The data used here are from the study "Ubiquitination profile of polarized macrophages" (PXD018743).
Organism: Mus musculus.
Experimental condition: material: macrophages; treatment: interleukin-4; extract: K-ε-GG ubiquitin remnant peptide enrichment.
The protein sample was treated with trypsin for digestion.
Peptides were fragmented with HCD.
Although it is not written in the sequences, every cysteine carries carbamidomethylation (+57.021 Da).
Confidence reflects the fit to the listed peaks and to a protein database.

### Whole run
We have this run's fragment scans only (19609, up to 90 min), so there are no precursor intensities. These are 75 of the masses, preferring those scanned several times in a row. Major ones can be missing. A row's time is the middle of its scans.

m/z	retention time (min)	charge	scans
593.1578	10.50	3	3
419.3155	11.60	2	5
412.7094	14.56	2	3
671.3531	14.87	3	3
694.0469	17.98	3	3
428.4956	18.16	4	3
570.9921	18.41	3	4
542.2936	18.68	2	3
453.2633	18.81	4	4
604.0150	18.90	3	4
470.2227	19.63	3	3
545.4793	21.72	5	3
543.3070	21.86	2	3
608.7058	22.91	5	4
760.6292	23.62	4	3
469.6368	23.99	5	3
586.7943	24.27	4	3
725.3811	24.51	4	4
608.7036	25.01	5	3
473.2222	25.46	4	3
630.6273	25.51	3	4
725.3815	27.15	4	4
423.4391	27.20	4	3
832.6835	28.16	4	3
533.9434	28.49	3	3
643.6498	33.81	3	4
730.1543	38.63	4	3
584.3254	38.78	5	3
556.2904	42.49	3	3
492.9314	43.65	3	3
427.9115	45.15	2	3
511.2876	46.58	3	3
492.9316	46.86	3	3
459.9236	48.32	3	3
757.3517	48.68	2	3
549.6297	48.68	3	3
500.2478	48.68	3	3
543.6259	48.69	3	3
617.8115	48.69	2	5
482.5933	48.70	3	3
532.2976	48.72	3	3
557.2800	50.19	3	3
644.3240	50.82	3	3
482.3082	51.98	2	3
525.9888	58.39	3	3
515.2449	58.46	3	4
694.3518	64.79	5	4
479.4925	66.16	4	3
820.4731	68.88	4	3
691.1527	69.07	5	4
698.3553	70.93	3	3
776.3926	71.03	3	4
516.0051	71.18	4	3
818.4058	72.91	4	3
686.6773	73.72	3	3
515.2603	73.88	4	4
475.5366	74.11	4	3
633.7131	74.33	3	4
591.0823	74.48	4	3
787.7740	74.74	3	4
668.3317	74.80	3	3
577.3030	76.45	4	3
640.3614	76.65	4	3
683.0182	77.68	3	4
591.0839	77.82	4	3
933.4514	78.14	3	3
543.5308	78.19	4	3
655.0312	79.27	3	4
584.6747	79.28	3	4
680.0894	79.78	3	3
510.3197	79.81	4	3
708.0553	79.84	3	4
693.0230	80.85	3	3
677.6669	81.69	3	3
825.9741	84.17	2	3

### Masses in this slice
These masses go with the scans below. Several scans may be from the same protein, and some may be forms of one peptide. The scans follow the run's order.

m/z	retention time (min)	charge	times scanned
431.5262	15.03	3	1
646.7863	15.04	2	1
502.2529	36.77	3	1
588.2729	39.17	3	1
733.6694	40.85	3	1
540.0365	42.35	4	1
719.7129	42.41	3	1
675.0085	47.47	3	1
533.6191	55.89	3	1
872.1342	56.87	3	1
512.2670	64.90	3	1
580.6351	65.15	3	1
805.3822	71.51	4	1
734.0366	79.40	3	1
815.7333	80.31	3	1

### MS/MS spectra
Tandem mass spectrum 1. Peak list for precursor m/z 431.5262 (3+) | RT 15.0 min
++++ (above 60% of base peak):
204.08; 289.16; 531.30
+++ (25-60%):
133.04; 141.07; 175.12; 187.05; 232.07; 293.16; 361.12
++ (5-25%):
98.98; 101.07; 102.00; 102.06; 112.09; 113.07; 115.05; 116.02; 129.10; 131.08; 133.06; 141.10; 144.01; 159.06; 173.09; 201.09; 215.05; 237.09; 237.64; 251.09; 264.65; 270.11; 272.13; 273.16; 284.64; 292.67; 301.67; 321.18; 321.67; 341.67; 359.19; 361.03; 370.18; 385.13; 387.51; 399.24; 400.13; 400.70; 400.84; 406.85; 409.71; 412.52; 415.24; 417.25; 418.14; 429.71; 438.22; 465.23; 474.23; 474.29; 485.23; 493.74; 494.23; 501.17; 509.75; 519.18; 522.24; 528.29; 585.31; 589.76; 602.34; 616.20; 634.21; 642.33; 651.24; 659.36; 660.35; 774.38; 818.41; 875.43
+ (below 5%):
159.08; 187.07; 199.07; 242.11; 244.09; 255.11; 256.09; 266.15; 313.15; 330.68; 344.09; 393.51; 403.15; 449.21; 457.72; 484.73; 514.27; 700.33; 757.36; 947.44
Proposed peptide: CAEGTDQK[+114.0429]NR [99%]
Source protein: ArhGAP9 (Arhgap9, Q1HDU4)
Matched peaks:
ion	m/z
y1 +R	175.12
y2 +N	289.16
y3 +K[+114.0429]	531.30
y3++	266.15
y4 +Q	659.36
y5 +D	774.38
y6 +T	875.43
y6++	438.22
b2 +CA	232.07
b3 +E	361.12
b4 +G	418.14
b5 +T	519.18
b6 +D	634.21
y2-NH3	272.13
y3-NH3	514.27
y4-NH3	642.33
y4-NH3++	321.67
y5-NH3	757.36
y6-NH3++	429.71
y7-H2O++	457.72
y8-H2O++	522.24
b4-H2O	400.13
b5-H2O	501.17
b6-H2O	616.20
a1	133.04
a2	204.08
int(GT-CO)	131.08
int(GT-H2O)	141.07
int(GT)	159.08
int(AE-CO)	173.09
int(EG)	187.07
int(AE)	201.09
int(DQ)	244.09
int(EGTD)	403.15
Q immonium	101.07
E immonium	102.06
R-NH3 immonium	112.09

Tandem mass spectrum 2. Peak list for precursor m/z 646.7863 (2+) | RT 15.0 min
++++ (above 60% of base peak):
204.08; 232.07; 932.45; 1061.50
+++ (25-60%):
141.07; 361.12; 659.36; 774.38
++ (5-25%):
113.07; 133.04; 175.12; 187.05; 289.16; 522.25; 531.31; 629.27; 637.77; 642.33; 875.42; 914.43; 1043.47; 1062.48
Same neutral mass as scan 1, in a different charge state and at about the same time. Recurring here: scan 1's b2, b3, y1, y2, y4, y5 and y6.
Proposed peptide: CAEGTDQK[+114.0429]NR [99%]
Source protein: ArhGAP9 (Arhgap9, Q1HDU4)
Matched peaks:
ion	m/z
y1 +R	175.12
y2 +N	289.16
y4 +QK[+114.0429]	659.36
y5 +D	774.38
y6 +T	875.42
y7 +G	932.45
y8 +E	1061.50
b2 +CA	232.07
b3 +E	361.12
y4-NH3	642.33
y7-H2O	914.43
y8-H2O++	522.25
a1	133.04
a2	204.08
precursor-H2O++	637.77

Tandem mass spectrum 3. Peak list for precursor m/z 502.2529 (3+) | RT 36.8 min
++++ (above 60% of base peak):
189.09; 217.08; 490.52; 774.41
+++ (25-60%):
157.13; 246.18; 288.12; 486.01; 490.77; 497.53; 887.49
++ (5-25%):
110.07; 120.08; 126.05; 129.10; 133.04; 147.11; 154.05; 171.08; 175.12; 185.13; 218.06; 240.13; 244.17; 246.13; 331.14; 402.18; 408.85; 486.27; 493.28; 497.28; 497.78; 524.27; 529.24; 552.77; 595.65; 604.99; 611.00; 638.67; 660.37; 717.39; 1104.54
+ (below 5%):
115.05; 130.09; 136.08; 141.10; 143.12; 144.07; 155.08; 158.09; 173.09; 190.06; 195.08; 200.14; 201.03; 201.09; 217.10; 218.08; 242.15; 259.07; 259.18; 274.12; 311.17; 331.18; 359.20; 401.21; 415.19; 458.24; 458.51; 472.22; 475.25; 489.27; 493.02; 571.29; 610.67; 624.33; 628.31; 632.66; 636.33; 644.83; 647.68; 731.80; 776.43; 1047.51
Proposed peptide: SEALGCLGGGK[+114.0429]DVK [99%]
Source protein: Centrosomal protein 192 (Cep192, E9Q4Y4)
Matched peaks:
ion	m/z
y1 +K	147.11
y2 +V	246.18
y5 +GK[+114.0429]D	660.37
y6 +G	717.39
y6++	359.20
y7 +G	774.41
y8 +L	887.49
y9 +C	1047.51
y10 +G	1104.54
y10++	552.77
y12++ +AL	644.83
b2 +SE	217.08
b3 +A	288.12
y1-H2O	129.10
y1-NH3	130.09
y12-NH3++	636.33
a2	189.09
int(GG)	115.05
int(AL-CO)	157.13
int(EA-CO)	173.09
int(AL)	185.13
int(GC-CO)	190.06
int(EA)	201.09
int(GC)	218.06
int(ALG)	242.15
int(CL-CO)	246.13
int(CL)	274.12
int(LGC)	331.14
int(ALGC)	402.18
int(GK[+114.0429]D)	415.19
int(GGK[+114.0429]D)	472.22
C(cam) immonium	133.04

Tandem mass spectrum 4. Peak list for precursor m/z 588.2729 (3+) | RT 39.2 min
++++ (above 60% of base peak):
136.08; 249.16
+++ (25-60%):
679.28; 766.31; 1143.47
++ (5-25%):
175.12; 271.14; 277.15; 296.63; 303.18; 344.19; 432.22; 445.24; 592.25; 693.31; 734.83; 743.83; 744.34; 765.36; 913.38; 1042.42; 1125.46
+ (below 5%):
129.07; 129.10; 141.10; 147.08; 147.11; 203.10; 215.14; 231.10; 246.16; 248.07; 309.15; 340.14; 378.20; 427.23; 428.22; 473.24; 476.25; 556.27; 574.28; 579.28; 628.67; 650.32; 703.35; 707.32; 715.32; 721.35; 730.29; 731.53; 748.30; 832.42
Proposed peptide: YLTK[+114.0429]TEFSSCEGAR [99%]
Source protein: Centrosomal protein 192 (Cep192, E9Q4Y4)
Matched peaks:
ion	m/z
y1 +R	175.12
y2 +A	246.16
y3 +G	303.18
y4 +E	432.22
y5 +C	592.25
y5++	296.63
y6 +S	679.28
y6++	340.14
y7 +S	766.31
y8 +F	913.38
y9 +E	1042.42
y10 +T	1143.47
y11++ +K[+114.0429]	693.31
y12++ +T	743.83
b2 +YL	277.15
b3 +T	378.20
y7-H2O	748.30
y10-H2O	1125.46
y12-H2O++	734.83
b6-H2O	832.42
a2	249.16
int(GA)	129.07
int(TE-CO)	203.10
int(LT)	215.14
int(TE)	231.10
int(SC)	248.07
int(TK[+114.0429])	344.19
int(TK[+114.0429]T-H2O)	427.23
int(TK[+114.0429]T)	445.24
int(TK[+114.0429]TE)	574.28
Y immonium	136.08

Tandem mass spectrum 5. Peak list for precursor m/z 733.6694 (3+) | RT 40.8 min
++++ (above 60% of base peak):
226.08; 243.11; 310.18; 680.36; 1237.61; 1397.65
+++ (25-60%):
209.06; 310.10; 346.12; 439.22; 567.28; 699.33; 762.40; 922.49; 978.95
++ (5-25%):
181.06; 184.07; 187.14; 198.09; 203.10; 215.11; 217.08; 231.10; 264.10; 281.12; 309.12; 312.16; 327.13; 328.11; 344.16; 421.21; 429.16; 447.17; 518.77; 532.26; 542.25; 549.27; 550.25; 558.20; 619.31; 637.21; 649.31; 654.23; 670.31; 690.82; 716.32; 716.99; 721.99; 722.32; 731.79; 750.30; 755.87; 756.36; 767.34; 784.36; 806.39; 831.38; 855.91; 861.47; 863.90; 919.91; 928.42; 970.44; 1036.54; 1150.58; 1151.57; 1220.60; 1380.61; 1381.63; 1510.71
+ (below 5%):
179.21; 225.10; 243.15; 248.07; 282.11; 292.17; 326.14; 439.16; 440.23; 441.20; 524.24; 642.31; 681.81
Proposed peptide: NQTEDTLCSNNK[+114.0429]LQEYK [99%]
Source protein: Centrosomal protein 192 (Cep192, E9Q4Y4)
Matched peaks:
ion	m/z
y2 +YK	310.18
y3 +E	439.22
y4 +Q	567.28
y5 +L	680.36
y6 +K[+114.0429]	922.49
y7 +N	1036.54
y7++	518.77
y8 +N	1150.58
y9 +S	1237.61
y9++	619.31
y10 +C	1397.65
y10++	699.33
y11 +L	1510.71
y11++	755.87
y12++ +T	806.39
y13++ +D	863.90
y14++ +E	928.42
y15++ +T	978.95
b2 +NQ	243.11
b3 +T	344.16
y2-H2O	292.17
y3-H2O	421.21
y4-H2O	549.27
y4-NH3	550.25
y9-NH3	1220.60
y10-NH3	1380.61
y10-NH3++	690.82
y14-NH3++	919.91
y15-NH3++	970.44
b2-H2O	225.10
b2-NH3	226.08
b3-H2O	326.14
b3-NH3	327.13
b7-H2O	784.36
a2	215.11
int(TE-CO)	203.10
int(DT)	217.08
int(TE)	231.10
int(CS)	248.07
int(TED-H2O)	328.11
int(TED)	346.12
int(TEDT)	447.17

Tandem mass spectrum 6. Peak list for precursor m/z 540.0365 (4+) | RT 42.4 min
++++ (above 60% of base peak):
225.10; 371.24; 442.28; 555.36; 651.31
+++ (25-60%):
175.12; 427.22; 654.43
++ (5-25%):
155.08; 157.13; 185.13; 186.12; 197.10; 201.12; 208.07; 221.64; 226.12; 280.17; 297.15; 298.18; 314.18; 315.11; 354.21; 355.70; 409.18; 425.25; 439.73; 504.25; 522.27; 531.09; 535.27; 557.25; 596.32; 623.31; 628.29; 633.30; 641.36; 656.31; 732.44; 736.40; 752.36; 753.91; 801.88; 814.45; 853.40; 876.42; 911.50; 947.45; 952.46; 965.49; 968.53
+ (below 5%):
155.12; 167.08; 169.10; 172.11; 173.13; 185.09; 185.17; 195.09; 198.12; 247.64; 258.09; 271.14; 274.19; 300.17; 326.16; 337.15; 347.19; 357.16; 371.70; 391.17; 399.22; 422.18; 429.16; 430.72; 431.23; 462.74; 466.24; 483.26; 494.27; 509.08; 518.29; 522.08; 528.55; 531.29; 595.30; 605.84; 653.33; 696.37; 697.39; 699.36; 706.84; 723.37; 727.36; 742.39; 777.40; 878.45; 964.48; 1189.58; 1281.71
Proposed peptide: SHPSLEPQAK[+114.0429]GPCVIAPVR [99%]
Source protein: Torsin-4A (Tor4a, Q8BH02)
Matched peaks:
ion	m/z
y1 +R	175.12
y2 +V	274.19
y3 +P	371.24
y3++	186.12
y4 +A	442.28
y4++	221.64
y5 +I	555.36
y6 +V	654.43
y7 +C	814.45
y8 +P	911.50
y9 +G	968.53
y10++ +K[+114.0429]	605.84
y11 +A	1281.71
y11++	641.36
y13++ +PQ	753.91
b2 +SH	225.10
b4 +PS	409.18
b5 +L	522.27
b6 +E	651.31
b6++	326.16
b8 +PQ	876.42
b9 +A	947.45
b10 +K[+114.0429]	1189.58
b10++	595.30
b13++ +GPC	752.36
b14++ +V	801.88
y3-NH3	354.21
y4-NH3	425.25
y7-NH3++	399.22
b4-H2O	391.17
b5-H2O	504.25
b6-H2O	633.30
a2	197.10
a5	494.27
a6	623.31
int(GP)	155.08
int(IA-CO)	157.13
int(PS-H2O)	167.08
int(AP)	169.10
int(SL-CO)	173.13
int(PS)	185.09
int(IA)	185.13
int(PQ-CO)	198.12
int(SL)	201.12
int(PQ)	226.12
int(PC)	258.09
int(PSL-H2O)	280.17
int(PQA)	297.15
int(PSL)	298.18
int(K[+114.0429]G)	300.17
int(AK[+114.0429])	314.18
int(GPC)	315.11
int(PCV)	357.16
int(PSLE)	427.22
int(K[+114.0429]GPC)	557.25
int(PQAK[+114.0429]G)	596.32

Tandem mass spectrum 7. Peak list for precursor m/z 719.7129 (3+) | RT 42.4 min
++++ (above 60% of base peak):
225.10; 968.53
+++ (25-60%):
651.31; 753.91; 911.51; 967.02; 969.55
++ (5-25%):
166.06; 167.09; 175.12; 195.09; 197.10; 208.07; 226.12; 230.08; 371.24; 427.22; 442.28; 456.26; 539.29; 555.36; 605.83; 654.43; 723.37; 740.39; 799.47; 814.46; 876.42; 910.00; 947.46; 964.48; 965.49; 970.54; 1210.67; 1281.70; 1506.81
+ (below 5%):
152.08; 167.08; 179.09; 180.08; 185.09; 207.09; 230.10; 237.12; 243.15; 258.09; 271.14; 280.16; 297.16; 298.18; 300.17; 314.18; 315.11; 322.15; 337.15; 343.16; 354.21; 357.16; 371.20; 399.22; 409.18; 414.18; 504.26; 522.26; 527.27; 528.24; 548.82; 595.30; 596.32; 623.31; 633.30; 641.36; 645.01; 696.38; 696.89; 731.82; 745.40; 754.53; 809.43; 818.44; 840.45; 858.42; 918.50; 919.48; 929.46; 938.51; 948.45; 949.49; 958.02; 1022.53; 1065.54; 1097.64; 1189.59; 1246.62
Same neutral mass as scan 6, in a different charge state and at about the same time. The peaks in common include that scan's y6, y7, y8, y9, y10++, y11, y11++ and y13++.
Proposed peptide: SHPSLEPQAK[+114.0429]GPCVIAPVR [99%]
Source protein: Torsin-4A (Tor4a, Q8BH02)
Matched peaks:
ion	m/z
y1 +R	175.12
y3 +PV	371.24
y4 +A	442.28
y5 +I	555.36
y6 +V	654.43
y7 +C	814.46
y8 +P	911.51
y8++	456.26
y9 +G	968.53
y10 +K[+114.0429]	1210.67
y10++	605.83
y11 +A	1281.70
y11++	641.36
y13 +PQ	1506.81
y13++	753.91
y14++ +E	818.44
y16++ +SL	918.50
y17++ +P	967.02
b2 +SH	225.10
b3 +P	322.15
b4 +S	409.18
b5 +L	522.26
b6 +E	651.31
b8 +PQ	876.42
b9 +A	947.46
b10 +K[+114.0429]	1189.59
b10++	595.30
b11 +G	1246.62
b15++	858.42
y3-NH3	354.21
y7-NH3++	399.22
y13-NH3++	745.40
y14-H2O++	809.43
y17-H2O++	958.02
b2-H2O	207.09
b5-H2O	504.26
b6-H2O	633.30
a2	197.10
a6	623.31
int(PS-H2O)	167.08
int(PS)	185.09
int(PQ)	226.12
int(PC-CO)	230.10
int(PC)	258.09
int(PSL-H2O)	280.16
int(PQA)	297.16
int(PSL)	298.18
int(K[+114.0429]G)	300.17
int(AK[+114.0429])	314.18
int(GPC)	315.11
int(PCV)	357.16
int(GPCV)	414.18
int(PSLE)	427.22
int(PQAK[+114.0429])	539.29
int(PQAK[+114.0429]G)	596.32

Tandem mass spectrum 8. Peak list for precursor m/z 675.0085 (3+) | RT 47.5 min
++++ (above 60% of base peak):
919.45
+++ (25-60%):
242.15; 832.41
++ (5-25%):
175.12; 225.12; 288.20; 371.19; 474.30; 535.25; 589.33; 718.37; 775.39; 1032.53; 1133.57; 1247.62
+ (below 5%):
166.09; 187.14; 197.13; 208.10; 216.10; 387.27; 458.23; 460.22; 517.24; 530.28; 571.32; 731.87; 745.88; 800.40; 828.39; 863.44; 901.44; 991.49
Proposed peptide: LQEYK[+114.0429]NTLSGGEDSVLR [99%]
Source protein: Centrosomal protein 192 (Cep192, E9Q4Y4)
Matched peaks:
ion	m/z
y1 +R	175.12
y2 +L	288.20
y3 +V	387.27
y4 +S	474.30
y5 +D	589.33
y6 +E	718.37
y7 +G	775.39
y8 +G	832.41
y9 +S	919.45
y9++	460.22
y10 +L	1032.53
y11 +T	1133.57
y12 +N	1247.62
b2 +LQ	242.15
b3 +E	371.19
b7	991.49
y5-H2O	571.32
y9-H2O	901.44
b2-NH3	225.12
int(NT)	216.10
int(K[+114.0429]NT)	458.23
int(EYK[+114.0429]-H2O)	517.24
int(EYK[+114.0429])	535.25

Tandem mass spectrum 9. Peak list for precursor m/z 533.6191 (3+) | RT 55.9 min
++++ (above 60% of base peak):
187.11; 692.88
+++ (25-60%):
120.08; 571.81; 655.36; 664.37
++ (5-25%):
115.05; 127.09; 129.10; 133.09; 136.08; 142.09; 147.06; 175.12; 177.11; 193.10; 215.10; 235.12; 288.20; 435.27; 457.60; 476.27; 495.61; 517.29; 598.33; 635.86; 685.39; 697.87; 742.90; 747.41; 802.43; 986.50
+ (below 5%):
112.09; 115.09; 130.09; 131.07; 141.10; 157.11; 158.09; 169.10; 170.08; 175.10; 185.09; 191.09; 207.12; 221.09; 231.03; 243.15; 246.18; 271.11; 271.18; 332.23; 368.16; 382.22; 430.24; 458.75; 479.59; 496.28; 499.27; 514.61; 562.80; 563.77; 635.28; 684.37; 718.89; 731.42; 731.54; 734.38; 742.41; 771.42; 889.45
Proposed peptide: DVK[+114.0429]RPSFGYFIR [99%]
Source protein: Centrosomal protein 192 (Cep192, E9Q4Y4)
Matched peaks:
ion	m/z
y1 +R	175.12
y2 +I	288.20
y3 +F	435.27
y4 +Y	598.33
y5 +G	655.36
y6 +F	802.43
y7 +S	889.45
y8 +P	986.50
y9++ +R	571.81
y10++ +K[+114.0429]	692.88
y11++ +V	742.41
b2 +DV	215.10
y1-H2O	157.11
y1-NH3	158.09
y2-NH3	271.18
y9-H2O++	562.80
y10-NH3++	684.37
a2	187.11
int(PS)	185.09
int(GY-CO)	193.10
int(GY)	221.09
int(FGY)	368.16
R-NH3 immonium	112.09
F immonium	120.08
Y immonium	136.08

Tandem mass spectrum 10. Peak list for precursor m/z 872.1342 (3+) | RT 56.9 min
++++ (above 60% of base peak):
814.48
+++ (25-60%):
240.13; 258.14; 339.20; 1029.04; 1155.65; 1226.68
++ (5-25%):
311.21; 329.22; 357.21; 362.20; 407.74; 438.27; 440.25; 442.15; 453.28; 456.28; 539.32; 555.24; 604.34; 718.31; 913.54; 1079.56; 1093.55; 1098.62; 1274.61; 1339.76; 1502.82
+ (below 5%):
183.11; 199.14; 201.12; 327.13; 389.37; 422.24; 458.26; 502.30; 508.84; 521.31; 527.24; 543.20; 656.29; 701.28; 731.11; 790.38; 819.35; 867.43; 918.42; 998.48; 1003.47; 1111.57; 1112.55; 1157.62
Proposed peptide: VGTVVTPDNDIYIAGGQVPLK[+114.0429]NTK at M+1 [99%]
Source protein: Kelch repeat and BTB domain-containing protein 2 (Kbtbd2, G3X9X1)
Matched peaks:
ion	m/z
y3 +NTK	362.20
y4 +K[+114.0429]	604.34
y6 +PL	814.48
y6++	407.74
y7 +V	913.54
y8++ +Q	521.31
y9 +G	1098.62
y10 +G	1155.65
y11 +A	1226.68
y12 +I	1339.76
y13 +Y	1502.82
y18++	1029.04
y19++ +T	1079.56
b3 +VGT	258.14
b4 +V	357.21
b5 +V	456.28
b10	998.48
b11 +I	1111.57
b12 +Y	1274.61
b3-H2O	240.13
b4-H2O	339.20
b5-H2O	438.27
b6-H2O	539.32
b11-H2O	1093.55
a4	329.22
int(TV-H2O)	183.11
int(VV)	199.14
int(TV)	201.12
int(PDN)	327.13
int(PDND)	442.15
int(PLK[+114.0429])	453.28
int(PDNDI)	555.24
int(PDNDIY)	718.31

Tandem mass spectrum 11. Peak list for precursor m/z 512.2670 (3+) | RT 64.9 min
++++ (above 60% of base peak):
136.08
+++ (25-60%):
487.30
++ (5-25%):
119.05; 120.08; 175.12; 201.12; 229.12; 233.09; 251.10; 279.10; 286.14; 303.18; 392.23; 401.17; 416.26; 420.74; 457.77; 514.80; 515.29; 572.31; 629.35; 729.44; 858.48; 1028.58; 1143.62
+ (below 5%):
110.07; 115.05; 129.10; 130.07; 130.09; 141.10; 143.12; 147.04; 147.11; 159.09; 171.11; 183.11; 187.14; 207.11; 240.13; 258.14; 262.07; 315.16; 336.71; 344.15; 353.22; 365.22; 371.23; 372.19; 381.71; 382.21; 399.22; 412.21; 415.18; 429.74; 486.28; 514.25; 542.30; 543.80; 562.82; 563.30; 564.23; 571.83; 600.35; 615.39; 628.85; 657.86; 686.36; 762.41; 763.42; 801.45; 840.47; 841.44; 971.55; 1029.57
Proposed peptide: YDLDGLEK[+114.0429]ALQR [99%]
Source protein: Torsin-4A (Tor4a, Q8BH02)
Matched peaks:
ion	m/z
y1 +R	175.12
y2 +Q	303.18
y3 +L	416.26
y4 +A	487.30
y5 +K[+114.0429]	729.44
y5++	365.22
y6 +E	858.48
y6++	429.74
y7 +L	971.55
y7++	486.28
y8 +G	1028.58
y8++	514.80
y9 +D	1143.62
y9++	572.31
y10++ +L	628.85
y11++ +D	686.36
b2 +YD	279.10
b5 +LDG	564.23
y6-H2O	840.47
y6-NH3	841.44
y6-H2O++	420.74
y9-H2O++	563.30
a2	251.10
int(GL-CO)	143.12
int(GL)	171.11
int(DL-CO)	201.12
int(DL)	229.12
int(LDG)	286.14
int(DLD)	344.15
int(EK[+114.0429])	372.19
int(LDGL)	399.22
int(DLDG)	401.17
int(DGLE)	415.18
int(GLEK[+114.0429])	542.30
Y immonium	136.08

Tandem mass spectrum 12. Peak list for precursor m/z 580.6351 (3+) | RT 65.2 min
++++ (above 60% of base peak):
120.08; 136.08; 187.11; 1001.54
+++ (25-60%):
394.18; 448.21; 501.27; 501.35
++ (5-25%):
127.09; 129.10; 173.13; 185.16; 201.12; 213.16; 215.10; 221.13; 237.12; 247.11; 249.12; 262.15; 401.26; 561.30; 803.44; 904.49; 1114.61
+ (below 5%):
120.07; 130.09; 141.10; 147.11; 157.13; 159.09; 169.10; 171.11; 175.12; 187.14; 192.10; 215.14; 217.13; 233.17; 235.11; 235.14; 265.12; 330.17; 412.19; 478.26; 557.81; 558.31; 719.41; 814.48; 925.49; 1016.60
Proposed peptide: DVYTFLPTK[+114.0429]LGESR [99%]
Source protein: Centrosomal protein 192 (Cep192, E9Q4Y4)
Matched peaks:
ion	m/z
y1 +R	175.12
y2 +S	262.15
y4 +GE	448.21
y5 +L	561.30
y6 +K[+114.0429]	803.44
y7 +T	904.49
y8 +P	1001.54
y8++	501.27
y9 +L	1114.61
y9++	557.81
b2 +DV	215.10
a2	187.11
int(LG)	171.11
int(TF-CO)	221.13
int(YT-CO)	237.12
int(YT-H2O)	247.11
int(TF)	249.12
int(YT)	265.12
int(YTF-H2O)	394.18
int(YTF)	412.19
F immonium	120.08
Y immonium	136.08
y9++ isotope	558.31

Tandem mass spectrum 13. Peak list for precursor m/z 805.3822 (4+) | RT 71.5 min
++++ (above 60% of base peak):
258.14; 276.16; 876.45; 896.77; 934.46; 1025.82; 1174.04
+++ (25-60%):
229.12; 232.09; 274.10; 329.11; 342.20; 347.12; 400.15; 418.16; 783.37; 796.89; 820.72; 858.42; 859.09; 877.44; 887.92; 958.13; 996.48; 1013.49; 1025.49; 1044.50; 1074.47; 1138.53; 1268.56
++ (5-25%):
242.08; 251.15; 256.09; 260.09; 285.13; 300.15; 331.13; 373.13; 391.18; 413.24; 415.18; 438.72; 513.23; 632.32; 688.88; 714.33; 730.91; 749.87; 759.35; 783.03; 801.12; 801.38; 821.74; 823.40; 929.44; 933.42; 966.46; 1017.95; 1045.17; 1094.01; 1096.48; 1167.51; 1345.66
Proposed peptide: SGSDALDLIAKDEEEFNK[+114.0429]EHPFIQDEK [99%]
Source protein: Centrosomal protein 192 (Cep192, E9Q4Y4)
Matched peaks:
ion	m/z
y2 +EK	276.16
y3 +D	391.18
y5 +IQ	632.32
y7 +PF	876.45
y7++	438.72
y8 +H	1013.49
y11++ +NK[+114.0429]E	749.87
y12++ +F	823.40
y13++ +E	887.92
y16++ +DEE	1074.47
y17++ +K	1138.53
y18++ +A	1174.04
y18+++	783.03
y19+++ +I	820.72
y20+++ +L	858.42
y21+++ +D	896.77
y22+++ +L	934.46
y23+++ +A	958.13
y24+++ +D	996.48
y25+++ +S	1025.49
y26+++ +G	1044.50
b3 +SGS	232.09
b4 +D	347.12
b5 +A	418.16
b8 +LDL	759.35
y2-H2O	258.14
b4-H2O	329.11
b5-H2O	400.15
b6-H2O	513.23
b14-NH3++	714.33
precursor-NH3++++	801.12
int(LD)	229.12
int(GSD-H2O)	242.08
int(SDA-H2O)	256.09
int(GSD)	260.09
int(SDA)	274.10
int(DAL)	300.15
int(GSDA)	331.13
int(LDL)	342.20
int(ALDL)	413.24
int(DALD)	415.18
y18+++ isotope	783.37
precursor-NH3++++ isotope	801.38
y25+++ isotope	1025.82

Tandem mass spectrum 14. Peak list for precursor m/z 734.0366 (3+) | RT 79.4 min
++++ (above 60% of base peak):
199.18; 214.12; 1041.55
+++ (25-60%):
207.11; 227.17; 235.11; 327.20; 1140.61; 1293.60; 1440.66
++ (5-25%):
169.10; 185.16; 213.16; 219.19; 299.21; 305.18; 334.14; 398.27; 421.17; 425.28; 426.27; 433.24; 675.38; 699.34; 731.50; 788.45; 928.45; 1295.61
Proposed peptide: LLSFADLFSCEELK[+114.0429]QSAK [90%]
Source protein: Kelch repeat and BTB domain-containing protein 2 (Kbtbd2, G3X9X1)
Matched peaks:
ion	m/z
y3 +SAK	305.18
y4 +Q	433.24
y5 +K[+114.0429]	675.38
y6 +L	788.45
y10	1293.60
y11 +F	1440.66
b2 +LL	227.17
a2	199.18
int(SF-CO)	207.11
int(SF)	235.11
int(FAD)	334.14
int(SFAD)	421.17

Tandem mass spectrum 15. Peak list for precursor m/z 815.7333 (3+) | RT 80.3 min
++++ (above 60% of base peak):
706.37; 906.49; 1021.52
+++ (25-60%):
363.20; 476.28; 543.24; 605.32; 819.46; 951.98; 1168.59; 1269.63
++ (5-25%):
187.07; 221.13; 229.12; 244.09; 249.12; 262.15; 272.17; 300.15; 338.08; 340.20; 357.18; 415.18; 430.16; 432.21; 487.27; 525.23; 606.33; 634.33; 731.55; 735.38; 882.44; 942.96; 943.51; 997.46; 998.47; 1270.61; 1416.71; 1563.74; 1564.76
Proposed peptide: ADLDQPK[+114.0429]FFTFDSLTELTSR [99%]
Source protein: Torsin-4A (Tor4a, Q8BH02)
Matched peaks:
ion	m/z
y2 +SR	262.15
y3 +T	363.20
y4 +L	476.28
y5 +E	605.32
y6 +T	706.37
y7 +L	819.46
y8 +S	906.49
y9 +D	1021.52
y10 +F	1168.59
y11 +T	1269.63
y12 +F	1416.71
y15++ +PK[+114.0429]F	951.98
b2 +AD	187.07
b3 +L	300.15
b4 +D	415.18
b5 +Q	543.24
b7 +PK[+114.0429]	882.44
b5-H2O	525.23
int(FT-CO)	221.13
int(DL)	229.12
int(DQ)	244.09
int(FT)	249.12
int(PK[+114.0429])	340.20
int(LDQ)	357.18
int(PK[+114.0429]F)	487.27
int(PK[+114.0429]FFT)	735.38

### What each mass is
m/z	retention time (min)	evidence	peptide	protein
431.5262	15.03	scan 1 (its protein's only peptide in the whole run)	CAEGTDQK[+114.0429]NR	Arhgap9 (rests on one peptide)
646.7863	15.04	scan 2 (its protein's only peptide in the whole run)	CAEGTDQK[+114.0429]NR	Arhgap9 (rests on one peptide)
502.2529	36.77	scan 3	SEALGCLGGGK[+114.0429]DVK	Cep192
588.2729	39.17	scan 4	YLTK[+114.0429]TEFSSCEGAR	Cep192
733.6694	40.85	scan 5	NQTEDTLCSNNK[+114.0429]LQEYK	Cep192
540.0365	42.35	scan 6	SHPSLEPQAK[+114.0429]GPCVIAPVR	Tor4a
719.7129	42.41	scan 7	SHPSLEPQAK[+114.0429]GPCVIAPVR	Tor4a
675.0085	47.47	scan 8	LQEYK[+114.0429]NTLSGGEDSVLR	Cep192
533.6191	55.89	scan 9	DVK[+114.0429]RPSFGYFIR	Cep192
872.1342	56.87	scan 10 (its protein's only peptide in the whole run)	VGTVVTPDNDIYIAGGQVPLK[+114.0429]NTK at M+1	Kbtbd2 (rests on one peptide)
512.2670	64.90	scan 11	YDLDGLEK[+114.0429]ALQR	Tor4a
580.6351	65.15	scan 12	DVYTFLPTK[+114.0429]LGESR	Cep192
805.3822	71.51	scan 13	SGSDALDLIAKDEEEFNK[+114.0429]EHPFIQDEK	Cep192
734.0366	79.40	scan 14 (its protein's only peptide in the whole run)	LLSFADLFSCEELK[+114.0429]QSAK	Kbtbd2 (rests on one peptide)
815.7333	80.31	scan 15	ADLDQPK[+114.0429]FFTFDSLTELTSR	Tor4a

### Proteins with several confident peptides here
- Scans 3, 4, 5, 8, 9, 12 and 13: 7 peptides of Centrosomal protein 192 (Cep192, E9Q4Y4). These scans cover residues 505-531, 584-606, 680-708, 778-791 and 2421-2434 of its 2514 residues.
- Scans 6, 7, 11 and 15: 3 peptides of Torsin-4A (Tor4a, Q8BH02). These scans cover residues 4-22, 64-83 and 143-154 of its 426 residues.
- Scans 10 and 14: 2 peptides of Kelch repeat and BTB domain-containing protein 2 (Kbtbd2, G3X9X1). These scans cover residues 136-153 and 308-331 of its 623 residues.